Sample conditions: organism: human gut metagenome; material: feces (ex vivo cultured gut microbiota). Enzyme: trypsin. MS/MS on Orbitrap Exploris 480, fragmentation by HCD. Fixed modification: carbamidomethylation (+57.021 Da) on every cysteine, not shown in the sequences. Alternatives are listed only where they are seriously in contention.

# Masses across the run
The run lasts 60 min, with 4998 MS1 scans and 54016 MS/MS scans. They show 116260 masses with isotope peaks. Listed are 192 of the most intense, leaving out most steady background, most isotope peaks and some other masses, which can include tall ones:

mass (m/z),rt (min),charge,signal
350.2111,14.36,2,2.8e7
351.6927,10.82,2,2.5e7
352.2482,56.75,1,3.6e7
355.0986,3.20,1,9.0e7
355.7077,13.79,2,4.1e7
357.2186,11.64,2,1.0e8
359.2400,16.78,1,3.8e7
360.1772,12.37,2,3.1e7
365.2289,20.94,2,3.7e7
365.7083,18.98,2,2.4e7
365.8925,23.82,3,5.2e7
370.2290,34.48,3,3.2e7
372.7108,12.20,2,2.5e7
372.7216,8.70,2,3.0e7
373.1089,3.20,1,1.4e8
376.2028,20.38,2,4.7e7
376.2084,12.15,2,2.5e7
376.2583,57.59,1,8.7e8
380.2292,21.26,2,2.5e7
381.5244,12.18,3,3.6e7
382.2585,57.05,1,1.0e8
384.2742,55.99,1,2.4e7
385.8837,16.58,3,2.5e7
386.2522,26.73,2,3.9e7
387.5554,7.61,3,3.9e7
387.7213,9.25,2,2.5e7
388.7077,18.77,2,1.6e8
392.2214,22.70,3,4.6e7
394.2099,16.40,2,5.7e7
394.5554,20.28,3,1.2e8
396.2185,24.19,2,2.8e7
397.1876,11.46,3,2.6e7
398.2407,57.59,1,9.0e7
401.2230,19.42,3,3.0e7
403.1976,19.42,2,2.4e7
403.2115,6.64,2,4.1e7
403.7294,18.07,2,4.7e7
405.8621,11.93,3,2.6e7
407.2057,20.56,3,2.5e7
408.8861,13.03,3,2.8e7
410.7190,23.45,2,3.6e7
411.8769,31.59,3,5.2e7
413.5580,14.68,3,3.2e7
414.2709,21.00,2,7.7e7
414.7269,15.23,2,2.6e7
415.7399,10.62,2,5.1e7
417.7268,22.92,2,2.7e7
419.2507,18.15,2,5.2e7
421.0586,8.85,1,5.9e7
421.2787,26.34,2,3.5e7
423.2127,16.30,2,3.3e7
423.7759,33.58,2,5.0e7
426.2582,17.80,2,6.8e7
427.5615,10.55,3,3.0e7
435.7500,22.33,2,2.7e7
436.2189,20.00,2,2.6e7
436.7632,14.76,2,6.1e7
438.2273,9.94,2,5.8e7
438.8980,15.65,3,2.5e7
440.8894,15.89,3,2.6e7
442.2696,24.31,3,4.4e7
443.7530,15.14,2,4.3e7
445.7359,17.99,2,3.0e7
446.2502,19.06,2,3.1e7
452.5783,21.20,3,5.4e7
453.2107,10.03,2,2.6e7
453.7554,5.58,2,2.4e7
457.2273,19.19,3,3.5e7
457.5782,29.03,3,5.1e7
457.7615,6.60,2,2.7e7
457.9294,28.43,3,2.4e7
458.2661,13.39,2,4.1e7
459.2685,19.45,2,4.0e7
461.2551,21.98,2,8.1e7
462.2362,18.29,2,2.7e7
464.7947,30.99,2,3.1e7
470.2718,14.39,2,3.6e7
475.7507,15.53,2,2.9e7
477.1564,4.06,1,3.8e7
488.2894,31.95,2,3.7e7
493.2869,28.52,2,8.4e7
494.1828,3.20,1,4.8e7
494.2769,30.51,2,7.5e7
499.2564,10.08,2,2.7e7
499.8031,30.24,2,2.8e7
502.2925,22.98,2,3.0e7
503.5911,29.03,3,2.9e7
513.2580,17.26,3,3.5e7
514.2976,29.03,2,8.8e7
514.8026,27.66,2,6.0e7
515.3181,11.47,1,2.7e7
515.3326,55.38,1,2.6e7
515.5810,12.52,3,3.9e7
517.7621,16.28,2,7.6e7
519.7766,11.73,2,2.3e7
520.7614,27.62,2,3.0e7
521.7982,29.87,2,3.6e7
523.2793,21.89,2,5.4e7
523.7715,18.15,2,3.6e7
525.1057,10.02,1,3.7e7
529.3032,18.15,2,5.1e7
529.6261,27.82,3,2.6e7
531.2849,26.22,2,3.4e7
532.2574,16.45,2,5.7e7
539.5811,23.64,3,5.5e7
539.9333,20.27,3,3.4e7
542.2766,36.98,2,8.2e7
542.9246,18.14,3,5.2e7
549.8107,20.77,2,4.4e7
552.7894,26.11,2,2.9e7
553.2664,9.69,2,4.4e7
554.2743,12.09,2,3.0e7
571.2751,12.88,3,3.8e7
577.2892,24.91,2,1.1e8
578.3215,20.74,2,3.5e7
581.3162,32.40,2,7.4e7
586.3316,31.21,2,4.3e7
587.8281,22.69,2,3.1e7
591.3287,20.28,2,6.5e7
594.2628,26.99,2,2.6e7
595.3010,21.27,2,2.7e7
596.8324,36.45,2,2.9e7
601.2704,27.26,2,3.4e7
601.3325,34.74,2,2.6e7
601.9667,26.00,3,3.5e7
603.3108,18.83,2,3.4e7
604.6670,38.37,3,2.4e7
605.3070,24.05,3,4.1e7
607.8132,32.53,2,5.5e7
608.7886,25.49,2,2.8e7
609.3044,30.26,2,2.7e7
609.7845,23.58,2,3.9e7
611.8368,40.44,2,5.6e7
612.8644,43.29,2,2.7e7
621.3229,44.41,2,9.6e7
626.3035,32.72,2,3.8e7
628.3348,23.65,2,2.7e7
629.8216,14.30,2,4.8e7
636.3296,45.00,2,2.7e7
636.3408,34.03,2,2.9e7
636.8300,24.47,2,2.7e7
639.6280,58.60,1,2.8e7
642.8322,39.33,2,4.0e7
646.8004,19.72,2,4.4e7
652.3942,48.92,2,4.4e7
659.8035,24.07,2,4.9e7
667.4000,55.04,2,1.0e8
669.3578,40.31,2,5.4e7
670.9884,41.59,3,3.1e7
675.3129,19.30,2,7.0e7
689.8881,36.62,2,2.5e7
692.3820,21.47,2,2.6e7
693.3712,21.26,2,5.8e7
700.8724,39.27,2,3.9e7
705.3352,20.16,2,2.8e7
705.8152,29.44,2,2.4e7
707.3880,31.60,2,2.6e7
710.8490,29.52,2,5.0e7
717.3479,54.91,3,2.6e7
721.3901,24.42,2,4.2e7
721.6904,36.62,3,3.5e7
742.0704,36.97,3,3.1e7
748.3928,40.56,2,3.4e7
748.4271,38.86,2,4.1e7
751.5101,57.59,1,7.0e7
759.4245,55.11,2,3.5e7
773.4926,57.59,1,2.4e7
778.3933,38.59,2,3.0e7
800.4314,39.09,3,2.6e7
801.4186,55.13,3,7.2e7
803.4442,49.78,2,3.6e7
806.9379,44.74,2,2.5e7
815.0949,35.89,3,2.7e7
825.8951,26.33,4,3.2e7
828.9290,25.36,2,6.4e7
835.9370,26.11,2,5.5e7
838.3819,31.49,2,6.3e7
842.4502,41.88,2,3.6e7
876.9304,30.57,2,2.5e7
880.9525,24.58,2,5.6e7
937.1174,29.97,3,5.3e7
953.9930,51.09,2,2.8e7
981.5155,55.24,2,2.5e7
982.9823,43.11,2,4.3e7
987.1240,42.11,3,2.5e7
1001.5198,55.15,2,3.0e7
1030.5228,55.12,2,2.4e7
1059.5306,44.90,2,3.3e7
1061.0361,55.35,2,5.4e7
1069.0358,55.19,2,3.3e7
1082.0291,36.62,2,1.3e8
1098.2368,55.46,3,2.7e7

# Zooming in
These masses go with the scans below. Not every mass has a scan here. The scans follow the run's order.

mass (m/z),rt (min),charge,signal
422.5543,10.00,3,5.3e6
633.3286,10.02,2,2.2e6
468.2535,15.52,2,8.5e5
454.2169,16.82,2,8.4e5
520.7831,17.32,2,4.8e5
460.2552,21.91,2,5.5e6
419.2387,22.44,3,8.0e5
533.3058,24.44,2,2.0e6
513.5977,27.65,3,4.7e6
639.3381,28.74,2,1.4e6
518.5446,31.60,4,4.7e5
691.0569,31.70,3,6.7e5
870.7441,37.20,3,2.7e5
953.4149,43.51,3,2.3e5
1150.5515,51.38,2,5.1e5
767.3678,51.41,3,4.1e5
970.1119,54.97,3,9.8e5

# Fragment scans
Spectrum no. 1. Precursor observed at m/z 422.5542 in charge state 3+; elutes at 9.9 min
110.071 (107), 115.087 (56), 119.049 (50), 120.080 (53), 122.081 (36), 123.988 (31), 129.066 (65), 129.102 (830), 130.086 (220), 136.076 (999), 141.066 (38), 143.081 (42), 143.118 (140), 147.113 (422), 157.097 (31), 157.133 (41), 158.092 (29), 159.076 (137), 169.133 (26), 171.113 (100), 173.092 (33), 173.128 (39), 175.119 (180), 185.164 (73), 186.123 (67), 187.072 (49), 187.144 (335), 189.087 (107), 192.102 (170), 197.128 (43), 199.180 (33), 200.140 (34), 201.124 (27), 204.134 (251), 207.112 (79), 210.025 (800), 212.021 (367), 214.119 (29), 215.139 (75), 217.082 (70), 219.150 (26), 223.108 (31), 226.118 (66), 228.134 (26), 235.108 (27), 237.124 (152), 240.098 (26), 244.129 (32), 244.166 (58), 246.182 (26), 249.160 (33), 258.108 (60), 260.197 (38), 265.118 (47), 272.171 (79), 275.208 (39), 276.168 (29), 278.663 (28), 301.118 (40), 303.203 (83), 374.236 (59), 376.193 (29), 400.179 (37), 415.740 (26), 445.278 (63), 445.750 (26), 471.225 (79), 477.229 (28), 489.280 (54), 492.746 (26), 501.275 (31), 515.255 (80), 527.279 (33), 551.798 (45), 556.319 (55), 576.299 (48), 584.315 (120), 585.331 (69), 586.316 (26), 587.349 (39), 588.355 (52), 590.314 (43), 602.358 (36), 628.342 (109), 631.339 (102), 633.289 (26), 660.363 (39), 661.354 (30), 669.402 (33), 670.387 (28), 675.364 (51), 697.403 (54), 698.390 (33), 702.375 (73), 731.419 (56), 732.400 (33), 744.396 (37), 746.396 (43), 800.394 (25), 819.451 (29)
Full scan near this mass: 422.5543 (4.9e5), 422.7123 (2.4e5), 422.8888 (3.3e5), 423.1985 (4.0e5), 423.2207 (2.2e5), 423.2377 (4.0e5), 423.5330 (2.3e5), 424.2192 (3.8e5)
Match: YTGNKDAAAAVGK
Probability correct: 0.99
Fragment ions: 129.102: y1-H2O | 130.086: y1-NH3 | 136.076: Imm-Y | 147.113: y1 | 186.123: y2-H2O | 204.134: y2 | 214.119: AAA internal | 228.134: AVG internal | 237.124: a2 | 258.108: DAA internal | 265.118: b2 | 303.203: y3 | 374.236: y4 | 415.740: y9 2+ | 445.278: y5 | 501.275: y11 2+ | 551.798: y12 2+ | 587.349: y7 | 702.375: y8

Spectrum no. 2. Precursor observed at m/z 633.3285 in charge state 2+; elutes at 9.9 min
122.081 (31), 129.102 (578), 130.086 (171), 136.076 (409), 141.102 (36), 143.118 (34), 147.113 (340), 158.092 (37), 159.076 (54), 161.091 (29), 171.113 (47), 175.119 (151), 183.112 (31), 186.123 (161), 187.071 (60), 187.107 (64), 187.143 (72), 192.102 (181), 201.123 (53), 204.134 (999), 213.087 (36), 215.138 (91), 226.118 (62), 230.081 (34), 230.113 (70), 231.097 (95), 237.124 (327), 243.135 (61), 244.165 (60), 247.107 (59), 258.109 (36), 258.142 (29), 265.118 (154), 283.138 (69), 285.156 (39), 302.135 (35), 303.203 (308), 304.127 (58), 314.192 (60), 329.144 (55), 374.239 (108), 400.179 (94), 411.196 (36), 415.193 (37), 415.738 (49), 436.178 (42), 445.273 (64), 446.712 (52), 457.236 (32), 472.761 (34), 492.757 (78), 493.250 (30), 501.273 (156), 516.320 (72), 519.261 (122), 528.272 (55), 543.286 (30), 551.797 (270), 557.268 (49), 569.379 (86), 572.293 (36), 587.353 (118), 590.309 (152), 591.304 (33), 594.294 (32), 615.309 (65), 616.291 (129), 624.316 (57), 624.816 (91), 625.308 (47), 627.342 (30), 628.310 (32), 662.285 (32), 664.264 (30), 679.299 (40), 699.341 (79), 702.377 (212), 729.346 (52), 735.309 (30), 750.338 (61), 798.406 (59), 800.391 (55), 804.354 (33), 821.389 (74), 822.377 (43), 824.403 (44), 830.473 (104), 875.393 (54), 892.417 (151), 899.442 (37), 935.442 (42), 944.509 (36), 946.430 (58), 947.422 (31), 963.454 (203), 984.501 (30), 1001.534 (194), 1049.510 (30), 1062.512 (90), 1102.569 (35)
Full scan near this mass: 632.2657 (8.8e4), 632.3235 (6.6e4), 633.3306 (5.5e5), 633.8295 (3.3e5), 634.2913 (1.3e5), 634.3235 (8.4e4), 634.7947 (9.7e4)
Same neutral mass as scan 1, in a different charge state and at about the same time. The peaks in common include scan 1's y3, y4, y5, y7, y8, y9 2+, y11 2+ and y12 2+.
Match: YTGNKDAAAAVGK
Probability correct: 0.99
Fragment ions: 129.102: y1-H2O | 130.086: y1-NH3 | 136.076: Imm-Y | 143.118: AV-CO internal | 147.113: y1 | 159.076: TG internal | 171.113: AV internal | 186.123: y2-H2O | 187.071: DA internal | 187.107: y2-NH3 | 204.134: y2 | 237.124: a2 | 247.107: b2-H2O | 258.109: DAA internal | 265.118: b2 | 285.156: AAAA internal | 303.203: y3 | 304.127: b3-H2O | 329.144: DAAA internal | 374.239: y4 | 411.196: b8 2+ | 415.193: GNKD internal | 415.738: y9 2+ | 436.178: b4 | 445.273: y5 | 446.712: b9 2+ | 472.761: y10 2+ | 492.757: y11-NH3 2+ | 501.273: y11 2+ | 516.320: y6 | 543.286: y12-NH3 2+ | 551.797: y12 2+ | 587.353: y7 | 624.316: p-H2O 2+ | 624.816: p-NH3 2+ | 662.285: b6-NH3 | 679.299: b6 | 702.377: y8 | 750.338: b7 | 804.354: b8-NH3 | 821.389: b8 | 830.473: y9 | 875.393: b9-NH3 | 892.417: b9 | 944.509: y10 | 946.430: b10-NH3 | 963.454: b10 | 984.501: y11-NH3 | 1001.534: y11 | 1062.512: b11 | 1102.569: y12

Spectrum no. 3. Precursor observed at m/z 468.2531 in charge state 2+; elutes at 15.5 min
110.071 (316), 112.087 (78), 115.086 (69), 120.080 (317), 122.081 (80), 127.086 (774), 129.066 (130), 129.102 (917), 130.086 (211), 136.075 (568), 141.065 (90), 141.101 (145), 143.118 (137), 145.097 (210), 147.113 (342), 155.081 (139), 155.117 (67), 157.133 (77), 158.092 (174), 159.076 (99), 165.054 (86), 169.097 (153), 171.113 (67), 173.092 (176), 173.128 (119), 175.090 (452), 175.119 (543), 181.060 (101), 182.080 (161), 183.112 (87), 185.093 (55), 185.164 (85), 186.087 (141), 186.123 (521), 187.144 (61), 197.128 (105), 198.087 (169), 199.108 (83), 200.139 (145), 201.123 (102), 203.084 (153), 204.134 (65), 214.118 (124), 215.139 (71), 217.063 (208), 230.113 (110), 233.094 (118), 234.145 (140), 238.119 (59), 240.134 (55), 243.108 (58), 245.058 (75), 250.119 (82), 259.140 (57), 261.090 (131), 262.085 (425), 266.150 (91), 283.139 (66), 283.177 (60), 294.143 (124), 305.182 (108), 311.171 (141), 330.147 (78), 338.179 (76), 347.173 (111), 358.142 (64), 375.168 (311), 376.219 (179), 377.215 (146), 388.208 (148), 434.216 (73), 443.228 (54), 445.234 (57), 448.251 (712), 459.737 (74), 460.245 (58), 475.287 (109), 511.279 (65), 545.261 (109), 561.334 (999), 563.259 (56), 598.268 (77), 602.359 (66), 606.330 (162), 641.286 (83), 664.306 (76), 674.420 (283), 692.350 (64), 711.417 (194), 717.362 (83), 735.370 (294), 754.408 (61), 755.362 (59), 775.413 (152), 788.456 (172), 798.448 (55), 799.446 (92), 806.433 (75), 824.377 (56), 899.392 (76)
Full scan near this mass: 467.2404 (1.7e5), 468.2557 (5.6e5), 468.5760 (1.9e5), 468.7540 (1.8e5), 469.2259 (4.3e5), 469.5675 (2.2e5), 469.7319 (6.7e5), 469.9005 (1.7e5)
Match: M(+15.99)NIIATTR
Probability correct: 0.99
Fragment ions: 112.087: Imm-R-NH3 | 158.092: y1-NH3 | 175.119: y1 | 198.087: b2-CH4SO | 245.058: b2-NH3 | 259.140: y2-NH3 | 262.085: b2 | 311.171: b3-CH4SO | 347.173: a3 | 358.142: b3-NH3 | 375.168: b3 | 377.215: y3 | 448.251: y4 | 459.737: p-NH3 2+ | 561.334: y5 | 674.420: y6 | 788.456: y7
Another precursor seems to contribute: AMEMVAASK/2 at m/z 469.23, with 147.113: y1 | 203.084: b2 | 234.145: y2 | 305.182: y3 | 376.219: y4 | 475.287: y5 | 606.330: y6 | 735.370: y7

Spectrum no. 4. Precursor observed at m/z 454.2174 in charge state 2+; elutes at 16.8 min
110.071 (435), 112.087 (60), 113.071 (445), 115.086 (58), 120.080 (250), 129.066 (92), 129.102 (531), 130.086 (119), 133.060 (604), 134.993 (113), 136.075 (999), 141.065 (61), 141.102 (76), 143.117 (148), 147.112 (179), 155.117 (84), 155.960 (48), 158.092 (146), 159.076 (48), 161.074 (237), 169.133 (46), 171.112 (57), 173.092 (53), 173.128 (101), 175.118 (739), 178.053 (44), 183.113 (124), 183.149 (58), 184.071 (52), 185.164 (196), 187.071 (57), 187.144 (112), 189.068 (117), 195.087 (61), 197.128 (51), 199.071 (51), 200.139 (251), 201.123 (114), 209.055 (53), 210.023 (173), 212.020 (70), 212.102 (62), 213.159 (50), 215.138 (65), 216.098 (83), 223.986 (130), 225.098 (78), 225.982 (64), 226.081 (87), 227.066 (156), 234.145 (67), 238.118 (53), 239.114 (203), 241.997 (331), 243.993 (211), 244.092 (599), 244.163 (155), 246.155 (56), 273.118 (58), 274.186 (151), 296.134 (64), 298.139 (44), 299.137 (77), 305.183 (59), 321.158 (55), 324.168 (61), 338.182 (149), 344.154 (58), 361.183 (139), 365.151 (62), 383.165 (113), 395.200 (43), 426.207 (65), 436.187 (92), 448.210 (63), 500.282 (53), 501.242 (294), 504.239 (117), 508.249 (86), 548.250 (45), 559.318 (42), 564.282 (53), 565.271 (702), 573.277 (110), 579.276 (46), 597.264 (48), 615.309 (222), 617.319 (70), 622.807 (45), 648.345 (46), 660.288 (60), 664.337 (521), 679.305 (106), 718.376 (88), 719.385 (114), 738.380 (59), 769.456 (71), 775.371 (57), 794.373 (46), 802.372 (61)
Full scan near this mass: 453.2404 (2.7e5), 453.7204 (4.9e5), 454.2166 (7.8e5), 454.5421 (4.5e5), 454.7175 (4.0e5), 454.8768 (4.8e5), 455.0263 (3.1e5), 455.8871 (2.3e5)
Match: DQVGFADR
Probability correct: 0.90
Fragment ions: 112.087: Imm-R-NH3 | 120.080: Imm-F | 158.092: y1-NH3 | 175.118: y1 | 216.098: a2 | 226.081: b2-H2O | 227.066: b2-NH3 | 244.092: b2 | 273.118: y2-NH3 | 344.154: y3-NH3 | 361.183: y3 | 508.249: y4 | 548.250: y5-NH3 | 565.271: y5 | 664.337: y6 | 775.371: y7-NH3

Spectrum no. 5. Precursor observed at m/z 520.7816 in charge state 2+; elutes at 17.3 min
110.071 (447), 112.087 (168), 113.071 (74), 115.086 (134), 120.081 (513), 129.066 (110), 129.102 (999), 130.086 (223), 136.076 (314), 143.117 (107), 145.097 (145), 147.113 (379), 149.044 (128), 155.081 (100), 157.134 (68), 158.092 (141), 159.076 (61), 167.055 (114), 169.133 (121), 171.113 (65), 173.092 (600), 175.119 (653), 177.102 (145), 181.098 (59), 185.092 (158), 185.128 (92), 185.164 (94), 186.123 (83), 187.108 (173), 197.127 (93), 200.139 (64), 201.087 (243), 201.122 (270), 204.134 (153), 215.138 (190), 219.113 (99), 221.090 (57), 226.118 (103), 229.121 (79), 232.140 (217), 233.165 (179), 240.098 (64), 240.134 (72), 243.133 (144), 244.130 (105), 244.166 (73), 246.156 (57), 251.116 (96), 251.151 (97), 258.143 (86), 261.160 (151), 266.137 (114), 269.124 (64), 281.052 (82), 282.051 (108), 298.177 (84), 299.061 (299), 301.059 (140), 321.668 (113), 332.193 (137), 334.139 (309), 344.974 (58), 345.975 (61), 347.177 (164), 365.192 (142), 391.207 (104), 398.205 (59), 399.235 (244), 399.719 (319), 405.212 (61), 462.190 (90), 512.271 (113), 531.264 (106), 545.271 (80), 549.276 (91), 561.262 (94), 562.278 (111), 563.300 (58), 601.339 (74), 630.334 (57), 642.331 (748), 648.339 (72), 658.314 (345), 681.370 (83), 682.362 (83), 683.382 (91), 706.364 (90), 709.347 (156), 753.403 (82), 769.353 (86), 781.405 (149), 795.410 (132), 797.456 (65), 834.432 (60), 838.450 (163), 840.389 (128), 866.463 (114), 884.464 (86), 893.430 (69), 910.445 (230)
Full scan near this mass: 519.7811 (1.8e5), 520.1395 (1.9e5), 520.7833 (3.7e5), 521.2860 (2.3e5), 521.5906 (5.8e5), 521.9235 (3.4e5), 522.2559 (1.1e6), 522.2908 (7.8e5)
Match: IERPANNAR
Probability correct: 0.99
Fragment ions: 112.087: Imm-R-NH3 | 158.092: y1-NH3 | 175.119: y1 | 215.138: a2 | 240.134: b4-NH3 2+ | 243.133: b2 | 246.156: y2 | 321.668: y6 2+ | 391.207: y7-NH3 2+ | 398.205: b7 2+ | 399.235: b3 | 399.719: y7 2+ | 512.271: p-NH3 2+ | 642.331: y6 | 681.370: b6 | 781.405: y7-NH3 | 795.410: b7 | 910.445: y8-NH3

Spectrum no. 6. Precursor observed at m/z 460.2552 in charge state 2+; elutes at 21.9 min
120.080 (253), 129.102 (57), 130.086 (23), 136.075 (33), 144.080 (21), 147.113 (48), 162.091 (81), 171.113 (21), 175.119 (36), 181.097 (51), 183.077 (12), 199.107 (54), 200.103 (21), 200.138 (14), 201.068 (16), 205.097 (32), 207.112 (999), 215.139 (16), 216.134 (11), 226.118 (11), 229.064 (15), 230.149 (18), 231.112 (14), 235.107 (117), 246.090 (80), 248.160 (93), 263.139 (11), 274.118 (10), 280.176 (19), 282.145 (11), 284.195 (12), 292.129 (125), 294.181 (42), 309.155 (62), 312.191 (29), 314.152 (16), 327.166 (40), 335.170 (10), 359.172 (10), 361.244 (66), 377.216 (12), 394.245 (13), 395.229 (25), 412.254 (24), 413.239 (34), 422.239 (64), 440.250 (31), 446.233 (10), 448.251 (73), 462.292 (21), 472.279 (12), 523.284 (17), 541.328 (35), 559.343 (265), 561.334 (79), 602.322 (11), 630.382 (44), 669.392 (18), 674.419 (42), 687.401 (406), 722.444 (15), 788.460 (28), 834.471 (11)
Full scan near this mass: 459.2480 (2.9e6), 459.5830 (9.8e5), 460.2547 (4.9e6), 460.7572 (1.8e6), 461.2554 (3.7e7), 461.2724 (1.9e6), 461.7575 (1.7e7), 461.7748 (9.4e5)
Against scan 3, this peptide measures about 16.00 Da lighter. Recurring here: scan 3's y1, y3, y4, y5, y6 and y7. Moved by the same mass: scan 3's b2 to 246.090, b3 to 359.172.
Match: MNIIATTR
Probability correct: 0.90
Fragment ions: 175.119: y1 | 229.064: b2-NH3 | 246.090: b2 | 359.172: b3 | 377.216: y3 | 448.251: y4 | 561.334: y5 | 674.419: y6 | 788.460: y7

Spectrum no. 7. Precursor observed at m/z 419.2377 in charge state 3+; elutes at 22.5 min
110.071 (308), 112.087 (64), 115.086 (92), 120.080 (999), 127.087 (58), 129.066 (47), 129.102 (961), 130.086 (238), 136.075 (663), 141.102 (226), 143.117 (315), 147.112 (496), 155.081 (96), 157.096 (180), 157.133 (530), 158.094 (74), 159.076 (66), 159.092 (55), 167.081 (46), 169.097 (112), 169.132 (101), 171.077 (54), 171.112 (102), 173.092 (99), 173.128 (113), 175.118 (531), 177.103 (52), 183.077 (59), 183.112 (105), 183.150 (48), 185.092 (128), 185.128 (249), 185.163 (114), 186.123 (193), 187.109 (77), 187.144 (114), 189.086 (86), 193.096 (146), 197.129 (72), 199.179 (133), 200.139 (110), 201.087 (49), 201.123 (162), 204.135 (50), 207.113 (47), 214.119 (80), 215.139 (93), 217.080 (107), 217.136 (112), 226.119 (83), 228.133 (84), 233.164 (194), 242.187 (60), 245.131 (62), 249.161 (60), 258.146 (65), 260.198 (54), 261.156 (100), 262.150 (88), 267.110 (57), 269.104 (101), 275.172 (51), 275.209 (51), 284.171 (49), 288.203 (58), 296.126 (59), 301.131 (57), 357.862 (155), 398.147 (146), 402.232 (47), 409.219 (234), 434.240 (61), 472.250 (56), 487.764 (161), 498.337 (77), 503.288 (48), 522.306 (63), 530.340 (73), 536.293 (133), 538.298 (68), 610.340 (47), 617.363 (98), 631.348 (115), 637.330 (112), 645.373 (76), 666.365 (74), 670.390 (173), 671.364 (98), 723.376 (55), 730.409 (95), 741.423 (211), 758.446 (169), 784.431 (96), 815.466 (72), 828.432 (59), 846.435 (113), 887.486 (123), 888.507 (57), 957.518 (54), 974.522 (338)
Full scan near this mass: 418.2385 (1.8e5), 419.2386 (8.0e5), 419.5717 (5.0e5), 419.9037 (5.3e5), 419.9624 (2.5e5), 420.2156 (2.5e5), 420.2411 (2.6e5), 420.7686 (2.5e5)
Match: LAPSELDRINK
Probability correct: 0.99
Fragment ions: 112.087: Imm-R-NH3 | 129.102: y1-H2O | 130.086: y1-NH3 | 147.112: y1 | 157.133: a2 | 185.128: b2 | 261.156: y2 | 357.862: y9 3+ | 487.764: y8 2+ | 530.340: y4 | 536.293: y9 2+ | 645.373: y5 | 741.423: y6-NH3 | 758.446: y6 | 887.486: y7 | 974.522: y8

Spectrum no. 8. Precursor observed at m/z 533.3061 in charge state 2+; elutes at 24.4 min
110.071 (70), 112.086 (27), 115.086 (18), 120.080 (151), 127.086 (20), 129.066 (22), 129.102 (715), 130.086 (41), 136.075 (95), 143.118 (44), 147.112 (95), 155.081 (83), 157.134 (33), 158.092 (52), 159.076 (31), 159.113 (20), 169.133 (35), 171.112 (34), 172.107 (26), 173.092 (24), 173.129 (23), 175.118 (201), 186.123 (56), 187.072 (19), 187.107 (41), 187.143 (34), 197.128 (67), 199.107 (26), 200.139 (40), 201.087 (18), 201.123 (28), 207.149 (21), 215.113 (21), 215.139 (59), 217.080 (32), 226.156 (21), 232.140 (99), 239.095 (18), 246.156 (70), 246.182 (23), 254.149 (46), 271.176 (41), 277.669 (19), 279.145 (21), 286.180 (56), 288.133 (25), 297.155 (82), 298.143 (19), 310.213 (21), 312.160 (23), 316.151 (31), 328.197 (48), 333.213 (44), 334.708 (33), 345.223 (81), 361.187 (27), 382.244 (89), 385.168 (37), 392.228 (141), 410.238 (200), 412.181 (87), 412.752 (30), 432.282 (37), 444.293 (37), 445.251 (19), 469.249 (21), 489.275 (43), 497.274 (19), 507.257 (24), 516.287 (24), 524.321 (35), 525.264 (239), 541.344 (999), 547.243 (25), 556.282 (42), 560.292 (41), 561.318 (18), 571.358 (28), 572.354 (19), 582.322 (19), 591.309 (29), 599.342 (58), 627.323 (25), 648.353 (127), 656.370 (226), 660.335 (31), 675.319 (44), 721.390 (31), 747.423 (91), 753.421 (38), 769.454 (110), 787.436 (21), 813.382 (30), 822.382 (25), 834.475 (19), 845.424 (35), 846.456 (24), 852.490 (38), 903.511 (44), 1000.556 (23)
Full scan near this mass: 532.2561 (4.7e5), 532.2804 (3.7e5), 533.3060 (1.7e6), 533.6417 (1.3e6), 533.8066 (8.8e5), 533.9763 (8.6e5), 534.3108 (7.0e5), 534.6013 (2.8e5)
Match: (-17.03)-QGKLDPVIGR
Probability correct: 0.99
Fragment ions: 112.086: Imm-R-NH3 | 143.118: IG-CO internal | 158.092: y1-NH3 | 169.133: PV-CO internal | 171.112: IG internal | 175.118: y1 | 186.123: GK internal | 197.128: PV internal | 215.113: y2-NH3 | 232.140: y2 | 271.176: y5 2+ | 279.145: b3-H2O | 297.155: b3 | 310.213: PVI internal | 328.197: y3-NH3 | 345.223: y3 | 382.244: a4 | 392.228: b4-H2O | 410.238: b4 | 444.293: y4 | 497.274: a5 | 507.257: b5-H2O | 524.321: y5-NH3 | 525.264: b5 | 541.344: y5 | 656.370: y6 | 721.390: b7 | 769.454: y7 | 834.475: b8
Another precursor seems to contribute: RAEAQAEGLDAQWR/3 at m/z 534.27, with 556.282: b5 | 560.292: y4 | 627.323: b6 | 675.319: y5 | 813.382: b8 | 845.424: y7

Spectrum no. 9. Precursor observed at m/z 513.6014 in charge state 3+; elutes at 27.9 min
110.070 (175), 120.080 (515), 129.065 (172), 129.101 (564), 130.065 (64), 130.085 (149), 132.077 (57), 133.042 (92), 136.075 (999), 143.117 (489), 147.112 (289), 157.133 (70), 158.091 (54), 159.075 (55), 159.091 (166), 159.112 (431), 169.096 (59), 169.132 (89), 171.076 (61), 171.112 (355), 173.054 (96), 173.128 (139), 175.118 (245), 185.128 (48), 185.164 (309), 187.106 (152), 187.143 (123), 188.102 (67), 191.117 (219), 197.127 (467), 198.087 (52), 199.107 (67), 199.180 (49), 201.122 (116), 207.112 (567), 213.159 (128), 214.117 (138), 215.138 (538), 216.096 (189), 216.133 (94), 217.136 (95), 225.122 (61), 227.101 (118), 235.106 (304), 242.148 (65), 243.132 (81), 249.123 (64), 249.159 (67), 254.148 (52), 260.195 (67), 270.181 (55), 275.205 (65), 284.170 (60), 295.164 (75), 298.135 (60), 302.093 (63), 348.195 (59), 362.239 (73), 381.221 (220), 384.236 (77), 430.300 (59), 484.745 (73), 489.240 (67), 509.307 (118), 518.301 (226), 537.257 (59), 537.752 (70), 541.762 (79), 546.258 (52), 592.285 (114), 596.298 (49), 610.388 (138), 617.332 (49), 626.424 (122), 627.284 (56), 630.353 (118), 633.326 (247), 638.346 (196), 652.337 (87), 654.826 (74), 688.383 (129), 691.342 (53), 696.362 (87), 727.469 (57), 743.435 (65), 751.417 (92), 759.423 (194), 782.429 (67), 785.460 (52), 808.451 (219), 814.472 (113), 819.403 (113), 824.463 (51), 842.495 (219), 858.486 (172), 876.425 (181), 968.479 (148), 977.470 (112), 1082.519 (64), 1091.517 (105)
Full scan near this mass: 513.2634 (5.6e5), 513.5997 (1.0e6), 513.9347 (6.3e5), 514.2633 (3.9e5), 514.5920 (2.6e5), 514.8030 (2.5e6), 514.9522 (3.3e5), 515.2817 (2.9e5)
Match: EILTNCGIEFSKK
Probability correct: 0.99
Fragment ions: 120.080: Imm-F | 129.101: y1-H2O | 130.085: y1-NH3 | 133.042: Imm-C(cam) | 147.112: y1 | 215.138: a2 | 225.122: b2-H2O | 243.132: b2 | 275.205: y2 | 362.239: y3 | 484.745: y8 2+ | 509.307: y4 | 541.762: y9 2+ | 592.285: y10 2+ | 638.346: y5 | 696.362: y12-H2O 2+ | 808.451: y7 | 968.479: y8 | 1082.519: y9

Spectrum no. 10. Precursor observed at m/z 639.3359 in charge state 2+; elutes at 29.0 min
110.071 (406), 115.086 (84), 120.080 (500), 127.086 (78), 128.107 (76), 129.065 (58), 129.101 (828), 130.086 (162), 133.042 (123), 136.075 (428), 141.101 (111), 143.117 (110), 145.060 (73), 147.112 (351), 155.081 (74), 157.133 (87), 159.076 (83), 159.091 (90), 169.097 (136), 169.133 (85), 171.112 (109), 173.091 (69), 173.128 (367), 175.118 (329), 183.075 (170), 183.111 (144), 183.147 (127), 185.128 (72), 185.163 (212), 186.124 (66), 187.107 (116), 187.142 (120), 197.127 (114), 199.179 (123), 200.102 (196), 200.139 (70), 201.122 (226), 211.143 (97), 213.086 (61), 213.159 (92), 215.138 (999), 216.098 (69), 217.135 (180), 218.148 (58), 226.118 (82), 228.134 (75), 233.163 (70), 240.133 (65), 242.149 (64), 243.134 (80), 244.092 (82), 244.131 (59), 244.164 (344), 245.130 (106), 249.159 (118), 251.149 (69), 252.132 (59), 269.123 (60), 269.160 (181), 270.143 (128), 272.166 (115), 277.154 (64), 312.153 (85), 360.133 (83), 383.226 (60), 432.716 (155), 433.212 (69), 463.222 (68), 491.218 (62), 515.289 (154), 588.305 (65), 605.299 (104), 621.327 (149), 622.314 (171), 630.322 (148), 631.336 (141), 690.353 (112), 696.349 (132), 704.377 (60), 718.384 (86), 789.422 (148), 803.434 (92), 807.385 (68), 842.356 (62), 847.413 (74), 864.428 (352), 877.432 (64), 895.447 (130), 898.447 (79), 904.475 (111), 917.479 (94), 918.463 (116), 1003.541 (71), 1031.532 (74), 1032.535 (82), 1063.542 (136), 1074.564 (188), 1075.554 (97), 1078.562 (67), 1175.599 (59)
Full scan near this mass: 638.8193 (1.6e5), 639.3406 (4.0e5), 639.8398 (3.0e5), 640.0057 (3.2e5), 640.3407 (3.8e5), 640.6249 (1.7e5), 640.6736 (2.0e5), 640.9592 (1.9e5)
Match: AQCLLTHAPAPV
Probability correct: 0.35
Fragment ions: 110.071: Imm-H | 133.042: Imm-C(cam) | 183.075: b2-NH3 | 197.127: y2-H2O | 200.102: b2 | 215.138: y2 | 360.133: b3 | 383.226: y4 | 630.322: p-H2O 2+ | 807.385: b7-NH3 | 877.432: b8-H2O | 895.447: b8 | 1063.542: b10 | 1078.562: y10

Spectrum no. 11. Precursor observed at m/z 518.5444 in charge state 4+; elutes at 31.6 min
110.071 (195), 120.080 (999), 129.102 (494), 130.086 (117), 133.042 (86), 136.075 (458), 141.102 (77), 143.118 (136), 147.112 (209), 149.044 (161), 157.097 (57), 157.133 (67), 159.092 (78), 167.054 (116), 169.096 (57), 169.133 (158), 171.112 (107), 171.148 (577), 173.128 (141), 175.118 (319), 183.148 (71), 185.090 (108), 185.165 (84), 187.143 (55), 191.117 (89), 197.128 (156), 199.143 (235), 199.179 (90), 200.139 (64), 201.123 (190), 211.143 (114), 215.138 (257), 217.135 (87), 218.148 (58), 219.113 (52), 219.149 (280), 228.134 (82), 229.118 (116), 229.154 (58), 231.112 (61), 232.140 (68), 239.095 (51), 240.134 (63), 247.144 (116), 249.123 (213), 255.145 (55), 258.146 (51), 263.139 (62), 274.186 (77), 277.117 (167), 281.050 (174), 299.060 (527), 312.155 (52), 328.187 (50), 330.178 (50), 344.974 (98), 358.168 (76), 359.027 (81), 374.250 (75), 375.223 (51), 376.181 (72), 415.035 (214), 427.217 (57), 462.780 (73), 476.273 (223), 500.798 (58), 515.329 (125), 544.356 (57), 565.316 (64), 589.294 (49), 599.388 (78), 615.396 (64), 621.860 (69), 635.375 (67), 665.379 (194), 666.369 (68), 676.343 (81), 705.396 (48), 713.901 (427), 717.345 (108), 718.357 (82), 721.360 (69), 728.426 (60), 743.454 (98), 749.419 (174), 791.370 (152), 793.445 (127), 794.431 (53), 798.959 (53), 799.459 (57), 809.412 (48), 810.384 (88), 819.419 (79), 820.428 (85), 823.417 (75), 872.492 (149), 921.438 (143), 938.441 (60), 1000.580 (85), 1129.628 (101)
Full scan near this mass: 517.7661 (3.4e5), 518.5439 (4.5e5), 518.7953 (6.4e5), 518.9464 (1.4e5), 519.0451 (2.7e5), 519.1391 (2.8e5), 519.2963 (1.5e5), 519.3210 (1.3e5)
Match: VVEFVAPSIEKEQAAVAKR
Probability correct: 0.99
Fragment ions: 120.080: Imm-F | 171.148: a2 | 175.118: y1 | 199.143: b2 | 328.187: b3 | 374.250: y3 | 427.217: PSIE internal | 476.273: y13 3+ | 500.798: y9 2+ | 544.356: y5 | 565.316: y10 2+ | 615.396: y6 | 621.860: y11 2+ | 665.379: y12 2+ | 705.396: y13-NH3 2+ | 713.901: y13 2+ | 743.454: y7 | 749.419: y14 2+ | 798.959: y15 2+ | 799.459: y15 2+ isotope | 872.492: y8 | 1000.580: y9 | 1129.628: y10

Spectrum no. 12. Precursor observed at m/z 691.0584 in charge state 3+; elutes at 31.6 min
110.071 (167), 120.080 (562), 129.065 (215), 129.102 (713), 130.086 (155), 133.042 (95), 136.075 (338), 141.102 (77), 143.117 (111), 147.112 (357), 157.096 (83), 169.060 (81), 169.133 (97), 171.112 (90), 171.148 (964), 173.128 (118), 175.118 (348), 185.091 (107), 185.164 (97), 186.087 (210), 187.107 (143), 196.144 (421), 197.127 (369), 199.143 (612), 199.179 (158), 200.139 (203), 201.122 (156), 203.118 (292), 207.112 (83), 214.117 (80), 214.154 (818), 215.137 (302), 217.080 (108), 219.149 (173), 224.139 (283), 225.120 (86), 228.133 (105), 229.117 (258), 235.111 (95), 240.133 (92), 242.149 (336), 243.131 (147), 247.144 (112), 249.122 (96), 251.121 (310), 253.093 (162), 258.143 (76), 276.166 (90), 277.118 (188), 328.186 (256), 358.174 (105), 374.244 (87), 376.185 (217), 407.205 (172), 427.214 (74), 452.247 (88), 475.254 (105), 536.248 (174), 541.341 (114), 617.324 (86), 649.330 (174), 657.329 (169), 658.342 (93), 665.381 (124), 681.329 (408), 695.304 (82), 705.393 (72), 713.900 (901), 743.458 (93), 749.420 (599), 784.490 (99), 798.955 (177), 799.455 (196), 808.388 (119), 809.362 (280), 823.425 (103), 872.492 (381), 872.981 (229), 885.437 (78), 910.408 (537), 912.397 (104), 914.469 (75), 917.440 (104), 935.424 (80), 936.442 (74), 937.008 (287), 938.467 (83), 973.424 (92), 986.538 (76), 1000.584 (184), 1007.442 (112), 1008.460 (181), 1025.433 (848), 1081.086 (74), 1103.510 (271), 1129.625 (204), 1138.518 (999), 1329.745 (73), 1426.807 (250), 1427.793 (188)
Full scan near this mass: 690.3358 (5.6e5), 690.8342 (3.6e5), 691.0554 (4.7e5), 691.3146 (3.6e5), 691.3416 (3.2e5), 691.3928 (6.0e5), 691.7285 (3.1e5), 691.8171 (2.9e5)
The same neutral mass as scan 11, at another charge and at about the same time. Recurring here: scan 11's y7, y8, y9, y10, y12 2+, y13 2+, y14 2+ and y15 2+.
Match: VVEFVAPSIEKEQAAVAKR
Probability correct: 0.99
Fragment ions: 120.080: Imm-F | 171.148: a2 | 175.118: y1 | 199.143: b2 | 328.186: b3 | 358.174: VEF-H2O internal | 374.244: y3 | 376.185: VEF internal | 427.214: PSIE internal | 475.254: b4 | 665.381: y12 2+ | 705.393: y13-NH3 2+ | 713.900: y13 2+ | 743.458: y7 | 749.420: y14 2+ | 798.955: y15 2+ | 799.455: y15 2+ isotope | 872.492: y8 | 937.008: y17 2+ | 986.538: y18 2+ | 1000.584: y9 | 1129.625: y10 | 1329.745: y12 | 1426.807: y13
Another precursor seems to contribute: QIIDTCLEMTR/2 at m/z 690.33, with 242.149: b2 | 276.166: y2 | 407.205: y3 | 536.248: y4 | 649.330: y5 | 809.362: y6 | 910.408: y7 | 1025.433: y8 | 1138.518: y9

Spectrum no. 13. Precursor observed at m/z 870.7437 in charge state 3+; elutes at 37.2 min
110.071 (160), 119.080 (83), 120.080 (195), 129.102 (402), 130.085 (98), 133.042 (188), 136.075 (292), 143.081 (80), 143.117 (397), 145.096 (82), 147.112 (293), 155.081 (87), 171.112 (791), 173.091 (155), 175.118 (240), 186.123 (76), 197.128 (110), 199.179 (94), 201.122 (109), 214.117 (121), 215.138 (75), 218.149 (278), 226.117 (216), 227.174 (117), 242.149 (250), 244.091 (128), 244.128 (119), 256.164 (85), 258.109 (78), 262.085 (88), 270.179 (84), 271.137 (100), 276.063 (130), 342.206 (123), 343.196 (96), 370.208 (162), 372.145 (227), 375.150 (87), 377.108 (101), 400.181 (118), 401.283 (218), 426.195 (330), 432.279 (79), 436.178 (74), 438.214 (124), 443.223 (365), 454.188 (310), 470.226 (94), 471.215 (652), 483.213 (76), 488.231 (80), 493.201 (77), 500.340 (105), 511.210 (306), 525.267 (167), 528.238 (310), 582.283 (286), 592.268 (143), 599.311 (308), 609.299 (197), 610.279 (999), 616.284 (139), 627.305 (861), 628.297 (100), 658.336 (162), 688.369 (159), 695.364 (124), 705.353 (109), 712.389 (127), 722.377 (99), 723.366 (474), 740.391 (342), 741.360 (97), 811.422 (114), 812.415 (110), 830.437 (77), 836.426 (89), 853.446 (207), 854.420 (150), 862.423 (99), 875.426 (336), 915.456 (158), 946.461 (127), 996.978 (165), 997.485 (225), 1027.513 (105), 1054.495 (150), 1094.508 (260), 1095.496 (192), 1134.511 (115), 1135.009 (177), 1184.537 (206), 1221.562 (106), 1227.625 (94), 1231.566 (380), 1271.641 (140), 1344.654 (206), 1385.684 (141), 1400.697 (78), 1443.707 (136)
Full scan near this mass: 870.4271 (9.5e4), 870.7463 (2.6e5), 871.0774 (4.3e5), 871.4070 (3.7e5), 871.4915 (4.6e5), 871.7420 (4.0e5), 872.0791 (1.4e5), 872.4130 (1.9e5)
Match: VAATCDYSAEVVLHGDNFNDTIAK
Probability correct: 0.95
Not ruled out: VAATCDYSAEVVLHGDNFNDTLAK, 0.05
I/L variants: identical fragment masses.
Fragment ions, taking the likeliest candidate: 110.071: Imm-H | 120.080: Imm-F | 129.102: y1-H2O | 130.085: y1-NH3 | 133.042: Imm-C(cam) | 136.075: Imm-Y | 143.117: a2 | 147.112: y1 | 171.112: b2 | 201.122: y2-NH3 | 218.149: y2 | 226.117: AAT-H2O internal | 242.149: b3 | 244.128: AAT internal | 343.196: b4 | 377.108: TCD internal | 432.279: y4 | 616.284: y11 2+ | 836.426: y15 2+ | 915.456: y17 2+ | 996.978: y18 2+ | 997.485: y18 2+ isotope | 1054.495: y19 2+ | 1094.508: y10 | 1134.511: y20 2+ | 1135.009: y20 2+ isotope | 1231.566: y11 | 1344.654: y12 | 1443.707: y13
Another precursor seems to contribute: ASDTIISAASCTTNCLAPM(+15.99)ADALNK/3 at m/z 871.40, with 375.150: b4 | 488.231: b5 | 875.426: y8 | 946.461: y9

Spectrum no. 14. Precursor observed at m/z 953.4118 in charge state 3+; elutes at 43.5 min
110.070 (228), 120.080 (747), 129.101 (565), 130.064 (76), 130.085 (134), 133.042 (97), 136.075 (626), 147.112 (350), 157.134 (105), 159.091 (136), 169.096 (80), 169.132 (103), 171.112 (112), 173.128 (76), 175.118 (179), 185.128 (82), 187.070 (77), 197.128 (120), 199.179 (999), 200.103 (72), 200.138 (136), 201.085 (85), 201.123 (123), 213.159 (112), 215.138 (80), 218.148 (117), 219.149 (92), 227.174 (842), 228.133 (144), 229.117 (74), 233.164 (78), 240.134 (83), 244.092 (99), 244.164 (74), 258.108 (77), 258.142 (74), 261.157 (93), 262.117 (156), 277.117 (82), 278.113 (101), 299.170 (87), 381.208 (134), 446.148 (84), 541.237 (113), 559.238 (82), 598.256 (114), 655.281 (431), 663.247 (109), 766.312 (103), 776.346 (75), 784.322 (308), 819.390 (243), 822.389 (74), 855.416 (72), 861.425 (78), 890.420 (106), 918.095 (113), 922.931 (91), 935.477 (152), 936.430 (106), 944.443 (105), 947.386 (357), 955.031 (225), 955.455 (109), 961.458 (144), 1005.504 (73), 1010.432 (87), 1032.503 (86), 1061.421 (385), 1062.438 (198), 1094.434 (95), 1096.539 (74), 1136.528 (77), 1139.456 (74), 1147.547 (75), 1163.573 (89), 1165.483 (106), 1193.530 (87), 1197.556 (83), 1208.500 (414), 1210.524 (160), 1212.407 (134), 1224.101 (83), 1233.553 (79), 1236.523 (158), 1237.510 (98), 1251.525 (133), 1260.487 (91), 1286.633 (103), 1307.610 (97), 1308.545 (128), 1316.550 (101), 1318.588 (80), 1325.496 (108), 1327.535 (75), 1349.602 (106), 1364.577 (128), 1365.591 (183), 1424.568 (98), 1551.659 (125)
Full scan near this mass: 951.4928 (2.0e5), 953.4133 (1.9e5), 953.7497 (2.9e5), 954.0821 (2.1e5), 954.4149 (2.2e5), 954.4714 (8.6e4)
Match: LLIGDDEHGWDNEGVFNYEGGCYAK
Probability correct: 0.99
Fragment ions: 110.070: Imm-H | 120.080: Imm-F | 129.101: y1-H2O | 130.085: y1-NH3 | 133.042: Imm-C(cam) | 136.075: Imm-Y | 147.112: y1 | 159.091: Imm-W | 171.112: IG internal | 187.070: EG internal | 199.179: a2 | 200.138: y2-H2O | 201.123: y2-NH3 | 218.148: y2 | 227.174: b2 | 244.092: NE internal | 262.117: FN internal | 278.113: NY internal | 381.208: y3 | 541.237: y4 | 598.256: y5 | 655.281: y6 | 766.312: y7-H2O | 776.346: b14 2+ | 784.322: y7 | 947.386: y8 | 1061.421: y9 | 1136.528: b10 | 1208.500: y10 | 1233.553: b11-H2O | 1316.550: y23 2+ | 1364.577: y12 | 1365.591: b12 | 1551.659: b14

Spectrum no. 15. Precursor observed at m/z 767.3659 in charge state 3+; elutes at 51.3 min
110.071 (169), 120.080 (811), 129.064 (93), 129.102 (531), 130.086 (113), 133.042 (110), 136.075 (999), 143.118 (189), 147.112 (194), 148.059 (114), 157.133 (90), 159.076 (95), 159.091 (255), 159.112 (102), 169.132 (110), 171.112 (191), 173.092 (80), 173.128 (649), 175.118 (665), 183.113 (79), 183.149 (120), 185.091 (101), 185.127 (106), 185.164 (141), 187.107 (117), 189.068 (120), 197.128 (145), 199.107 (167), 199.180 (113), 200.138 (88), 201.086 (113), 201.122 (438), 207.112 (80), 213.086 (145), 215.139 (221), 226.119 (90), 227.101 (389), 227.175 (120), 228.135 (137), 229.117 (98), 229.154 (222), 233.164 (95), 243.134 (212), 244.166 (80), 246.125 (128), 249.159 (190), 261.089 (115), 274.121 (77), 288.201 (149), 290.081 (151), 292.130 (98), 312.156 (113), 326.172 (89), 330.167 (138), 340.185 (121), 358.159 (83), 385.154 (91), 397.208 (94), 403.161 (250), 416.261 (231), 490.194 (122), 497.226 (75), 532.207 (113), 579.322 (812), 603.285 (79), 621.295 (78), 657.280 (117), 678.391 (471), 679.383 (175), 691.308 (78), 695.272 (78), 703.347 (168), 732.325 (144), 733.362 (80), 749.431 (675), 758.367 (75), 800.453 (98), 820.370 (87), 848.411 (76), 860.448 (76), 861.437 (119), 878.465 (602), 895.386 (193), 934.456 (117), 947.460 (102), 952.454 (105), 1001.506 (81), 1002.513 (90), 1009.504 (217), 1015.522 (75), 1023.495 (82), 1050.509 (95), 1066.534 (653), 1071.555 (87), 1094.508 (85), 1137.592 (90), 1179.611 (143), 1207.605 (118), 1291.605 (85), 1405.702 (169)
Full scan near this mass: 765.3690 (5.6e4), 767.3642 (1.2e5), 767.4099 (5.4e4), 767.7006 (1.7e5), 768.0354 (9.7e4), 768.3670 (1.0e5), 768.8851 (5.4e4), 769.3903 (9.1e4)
Match: SIECIEYPELGMEAVYQIR
Probability correct: 0.99
Fragment ions: 133.042: Imm-C(cam) | 136.075: Imm-Y | 143.118: LG-CO internal | 171.112: LG internal | 173.092: EA-CO internal | 173.128: a2 | 175.118: y1 | 183.113: b2-H2O | 189.068: GM internal | 199.107: PE-CO internal | 201.086: EA internal | 201.122: b2 | 215.139: IE-CO internal | 227.101: PE internal | 243.134: IE internal | 246.125: CI-CO internal | 261.089: ME internal | 274.121: CI internal | 288.201: y2 | 290.081: EC internal | 292.130: YQ internal | 312.156: b3-H2O | 330.167: b3 | 340.185: PEL internal | 385.154: IEC-H2O internal | 397.208: PELG internal | 403.161: IEC internal | 416.261: y3 | 490.194: b4 | 532.207: ECIE internal | 579.322: y4 | 603.285: b5 | 678.391: y5 | 703.347: y12 2+ | 732.325: b6 | 749.431: y6 | 860.448: y7-H2O | 861.437: y7-NH3 | 878.465: y7 | 895.386: b7 | 1009.504: y8 | 1050.509: y17 2+ | 1066.534: y9 | 1179.611: y10 | 1291.605: b11 | 1405.702: y12

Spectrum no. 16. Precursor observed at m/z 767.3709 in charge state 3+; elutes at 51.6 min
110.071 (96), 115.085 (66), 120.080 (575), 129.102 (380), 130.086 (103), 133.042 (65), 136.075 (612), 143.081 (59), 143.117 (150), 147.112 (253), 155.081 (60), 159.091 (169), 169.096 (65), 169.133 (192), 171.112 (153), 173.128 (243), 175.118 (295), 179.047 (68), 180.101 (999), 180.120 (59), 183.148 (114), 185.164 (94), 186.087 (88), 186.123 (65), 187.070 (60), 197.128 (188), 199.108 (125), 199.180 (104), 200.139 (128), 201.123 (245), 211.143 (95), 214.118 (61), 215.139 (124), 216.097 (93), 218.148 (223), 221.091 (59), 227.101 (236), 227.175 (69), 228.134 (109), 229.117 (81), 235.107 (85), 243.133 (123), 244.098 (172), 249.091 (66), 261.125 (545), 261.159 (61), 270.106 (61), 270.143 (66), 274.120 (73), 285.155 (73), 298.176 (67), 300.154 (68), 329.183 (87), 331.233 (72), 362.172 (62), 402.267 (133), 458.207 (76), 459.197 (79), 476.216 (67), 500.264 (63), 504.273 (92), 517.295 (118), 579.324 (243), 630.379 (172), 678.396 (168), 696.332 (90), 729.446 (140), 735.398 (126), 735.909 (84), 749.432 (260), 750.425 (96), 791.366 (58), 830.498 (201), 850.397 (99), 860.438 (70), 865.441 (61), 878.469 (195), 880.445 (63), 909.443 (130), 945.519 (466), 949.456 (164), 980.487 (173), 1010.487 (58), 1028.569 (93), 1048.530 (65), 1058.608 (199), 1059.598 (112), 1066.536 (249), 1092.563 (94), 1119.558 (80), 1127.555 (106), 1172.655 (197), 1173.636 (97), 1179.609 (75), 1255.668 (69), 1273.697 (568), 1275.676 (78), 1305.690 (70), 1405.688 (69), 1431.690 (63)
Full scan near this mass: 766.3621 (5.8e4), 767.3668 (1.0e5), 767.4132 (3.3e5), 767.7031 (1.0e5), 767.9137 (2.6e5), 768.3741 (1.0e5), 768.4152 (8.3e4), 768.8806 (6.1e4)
Same precursor as scan 15 and at about the same time. Recurring here: that scan's y1, y4, y5, y6, y7, y9, y10 and y12.
Match: SIECIEYPELGMEAVYQIR
Probability correct: 0.99
Fragment ions: 133.042: Imm-C(cam) | 136.075: Imm-Y | 173.128: a2 | 175.118: y1 | 201.123: b2 | 579.324: y4 | 678.396: y5 | 749.432: y6 | 878.469: y7 | 1048.530: y9-H2O | 1066.536: y9 | 1179.609: y10 | 1405.688: y12
Another precursor seems to contribute: GLTGLNLM(+15.99)TILESR/2 at m/z 767.42, with 171.112: b2 | 329.183: b4 | 504.273: y4 | 865.441: y7 | 1092.563: y9

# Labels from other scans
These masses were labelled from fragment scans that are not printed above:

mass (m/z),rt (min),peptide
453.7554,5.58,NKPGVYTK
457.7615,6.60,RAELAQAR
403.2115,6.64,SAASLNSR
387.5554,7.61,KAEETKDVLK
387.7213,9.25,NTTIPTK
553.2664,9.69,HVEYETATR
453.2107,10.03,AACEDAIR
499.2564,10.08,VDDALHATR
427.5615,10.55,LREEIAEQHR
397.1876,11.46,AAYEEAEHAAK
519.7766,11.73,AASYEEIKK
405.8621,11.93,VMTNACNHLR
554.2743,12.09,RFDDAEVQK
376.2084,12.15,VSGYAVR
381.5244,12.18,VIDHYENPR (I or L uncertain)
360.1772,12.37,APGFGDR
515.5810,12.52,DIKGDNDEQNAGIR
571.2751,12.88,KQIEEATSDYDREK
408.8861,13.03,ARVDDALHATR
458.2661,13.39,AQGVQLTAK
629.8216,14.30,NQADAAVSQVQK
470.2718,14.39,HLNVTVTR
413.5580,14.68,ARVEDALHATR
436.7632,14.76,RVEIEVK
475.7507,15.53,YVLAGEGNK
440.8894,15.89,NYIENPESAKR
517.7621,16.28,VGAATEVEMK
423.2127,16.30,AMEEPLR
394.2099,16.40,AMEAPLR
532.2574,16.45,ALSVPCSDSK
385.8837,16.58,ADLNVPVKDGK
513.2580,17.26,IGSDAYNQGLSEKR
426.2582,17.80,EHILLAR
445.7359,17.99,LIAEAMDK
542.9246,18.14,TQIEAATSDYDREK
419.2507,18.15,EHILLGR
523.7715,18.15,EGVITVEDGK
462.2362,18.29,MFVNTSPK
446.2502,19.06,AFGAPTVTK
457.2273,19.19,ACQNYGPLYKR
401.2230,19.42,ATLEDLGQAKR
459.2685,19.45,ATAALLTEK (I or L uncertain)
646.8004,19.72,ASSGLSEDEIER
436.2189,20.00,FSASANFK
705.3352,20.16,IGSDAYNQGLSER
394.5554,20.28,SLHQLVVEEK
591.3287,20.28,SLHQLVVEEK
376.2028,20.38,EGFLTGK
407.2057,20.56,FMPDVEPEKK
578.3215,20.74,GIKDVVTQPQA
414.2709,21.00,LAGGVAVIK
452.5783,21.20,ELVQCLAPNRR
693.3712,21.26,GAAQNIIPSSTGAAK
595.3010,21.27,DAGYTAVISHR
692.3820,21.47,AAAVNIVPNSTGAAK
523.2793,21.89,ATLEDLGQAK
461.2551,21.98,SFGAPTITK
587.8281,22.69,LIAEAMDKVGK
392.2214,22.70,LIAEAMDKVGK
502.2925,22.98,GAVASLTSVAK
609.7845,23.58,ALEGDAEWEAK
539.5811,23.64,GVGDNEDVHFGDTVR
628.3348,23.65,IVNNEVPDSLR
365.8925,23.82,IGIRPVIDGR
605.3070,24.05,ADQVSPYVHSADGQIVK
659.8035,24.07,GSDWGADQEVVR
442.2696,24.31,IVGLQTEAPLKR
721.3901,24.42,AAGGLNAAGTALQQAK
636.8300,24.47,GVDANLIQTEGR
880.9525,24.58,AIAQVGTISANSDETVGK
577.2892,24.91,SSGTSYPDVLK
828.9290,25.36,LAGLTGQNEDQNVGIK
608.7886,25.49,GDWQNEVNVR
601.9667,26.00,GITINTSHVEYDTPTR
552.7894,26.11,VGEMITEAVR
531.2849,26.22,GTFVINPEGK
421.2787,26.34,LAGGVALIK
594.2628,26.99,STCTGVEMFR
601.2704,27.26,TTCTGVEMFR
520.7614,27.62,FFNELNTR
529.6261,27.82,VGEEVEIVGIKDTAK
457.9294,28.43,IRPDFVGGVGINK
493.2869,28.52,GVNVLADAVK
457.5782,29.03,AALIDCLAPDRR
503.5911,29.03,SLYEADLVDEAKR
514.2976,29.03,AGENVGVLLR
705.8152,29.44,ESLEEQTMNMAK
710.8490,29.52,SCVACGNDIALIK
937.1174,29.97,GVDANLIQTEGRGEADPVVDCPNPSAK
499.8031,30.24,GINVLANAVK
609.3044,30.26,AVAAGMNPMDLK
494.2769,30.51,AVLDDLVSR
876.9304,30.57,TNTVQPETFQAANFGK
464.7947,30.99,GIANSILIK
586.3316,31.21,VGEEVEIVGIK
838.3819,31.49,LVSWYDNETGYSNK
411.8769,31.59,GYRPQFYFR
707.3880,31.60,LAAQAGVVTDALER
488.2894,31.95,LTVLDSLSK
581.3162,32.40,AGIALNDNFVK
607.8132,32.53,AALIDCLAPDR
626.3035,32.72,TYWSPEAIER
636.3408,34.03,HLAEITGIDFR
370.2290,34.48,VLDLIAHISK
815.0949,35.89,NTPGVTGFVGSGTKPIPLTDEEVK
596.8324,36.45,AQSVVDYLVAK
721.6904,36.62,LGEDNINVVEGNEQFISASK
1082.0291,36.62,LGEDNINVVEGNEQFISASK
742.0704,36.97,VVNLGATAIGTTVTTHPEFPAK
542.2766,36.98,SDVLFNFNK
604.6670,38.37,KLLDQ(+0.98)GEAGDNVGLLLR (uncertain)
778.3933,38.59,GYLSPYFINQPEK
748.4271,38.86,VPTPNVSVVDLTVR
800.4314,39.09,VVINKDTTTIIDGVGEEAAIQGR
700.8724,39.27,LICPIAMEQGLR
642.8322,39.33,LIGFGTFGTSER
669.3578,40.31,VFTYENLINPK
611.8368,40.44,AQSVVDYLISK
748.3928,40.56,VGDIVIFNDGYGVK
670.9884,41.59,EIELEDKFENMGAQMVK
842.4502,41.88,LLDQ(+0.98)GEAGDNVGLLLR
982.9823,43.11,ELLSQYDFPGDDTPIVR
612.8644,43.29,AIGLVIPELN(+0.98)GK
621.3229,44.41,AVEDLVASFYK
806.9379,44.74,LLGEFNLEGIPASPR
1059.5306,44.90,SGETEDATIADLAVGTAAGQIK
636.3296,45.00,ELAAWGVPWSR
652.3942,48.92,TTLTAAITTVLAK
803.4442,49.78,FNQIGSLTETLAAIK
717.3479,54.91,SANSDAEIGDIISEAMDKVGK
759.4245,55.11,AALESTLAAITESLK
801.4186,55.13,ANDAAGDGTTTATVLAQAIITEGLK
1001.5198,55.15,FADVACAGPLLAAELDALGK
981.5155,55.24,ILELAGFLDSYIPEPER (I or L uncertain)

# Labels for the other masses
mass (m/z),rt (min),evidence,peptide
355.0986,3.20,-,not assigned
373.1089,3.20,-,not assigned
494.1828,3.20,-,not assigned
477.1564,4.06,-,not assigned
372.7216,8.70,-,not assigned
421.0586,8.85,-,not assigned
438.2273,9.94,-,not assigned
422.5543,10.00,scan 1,YTGNKDAAAAVGK
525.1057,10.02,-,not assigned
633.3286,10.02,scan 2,YTGNKDAAAAVGK
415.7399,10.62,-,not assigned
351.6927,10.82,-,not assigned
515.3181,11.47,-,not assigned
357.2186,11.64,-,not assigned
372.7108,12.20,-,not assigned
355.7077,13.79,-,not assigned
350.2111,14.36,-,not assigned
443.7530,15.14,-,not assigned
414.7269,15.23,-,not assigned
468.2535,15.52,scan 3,M(+15.99)NIIATTR
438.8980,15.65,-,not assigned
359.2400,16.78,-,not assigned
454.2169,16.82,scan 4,DQVGFADR
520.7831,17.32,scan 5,IERPANNAR
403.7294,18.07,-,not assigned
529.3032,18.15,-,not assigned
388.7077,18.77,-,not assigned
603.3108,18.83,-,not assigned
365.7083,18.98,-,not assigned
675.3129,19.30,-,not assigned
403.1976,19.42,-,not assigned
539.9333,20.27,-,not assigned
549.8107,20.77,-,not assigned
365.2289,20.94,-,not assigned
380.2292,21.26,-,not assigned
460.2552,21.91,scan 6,MNIIATTR
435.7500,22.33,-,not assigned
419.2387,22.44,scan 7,LAPSELDRINK
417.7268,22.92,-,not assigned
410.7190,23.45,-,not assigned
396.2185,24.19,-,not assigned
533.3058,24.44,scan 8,(-17.03)-QGKLDPVIGR
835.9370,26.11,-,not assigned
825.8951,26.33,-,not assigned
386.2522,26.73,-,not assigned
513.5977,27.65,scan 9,EILTNCGIEFSKK
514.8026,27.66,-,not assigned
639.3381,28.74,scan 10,AQCLLTHAPAPV (only a guess)
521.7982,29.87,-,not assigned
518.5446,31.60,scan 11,VVEFVAPSIEKEQAAVAKR
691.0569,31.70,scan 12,VVEFVAPSIEKEQAAVAKR
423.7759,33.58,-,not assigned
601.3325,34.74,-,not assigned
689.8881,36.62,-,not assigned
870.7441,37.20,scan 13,VAATCDYSAEVVLHGDNFNDTIAK
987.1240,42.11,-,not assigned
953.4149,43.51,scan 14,LLIGDDEHGWDNEGVFNYEGGCYAK
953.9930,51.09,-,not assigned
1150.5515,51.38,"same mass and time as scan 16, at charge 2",SIECIEYPELGMEAVYQIR
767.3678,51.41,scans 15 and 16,SIECIEYPELGMEAVYQIR
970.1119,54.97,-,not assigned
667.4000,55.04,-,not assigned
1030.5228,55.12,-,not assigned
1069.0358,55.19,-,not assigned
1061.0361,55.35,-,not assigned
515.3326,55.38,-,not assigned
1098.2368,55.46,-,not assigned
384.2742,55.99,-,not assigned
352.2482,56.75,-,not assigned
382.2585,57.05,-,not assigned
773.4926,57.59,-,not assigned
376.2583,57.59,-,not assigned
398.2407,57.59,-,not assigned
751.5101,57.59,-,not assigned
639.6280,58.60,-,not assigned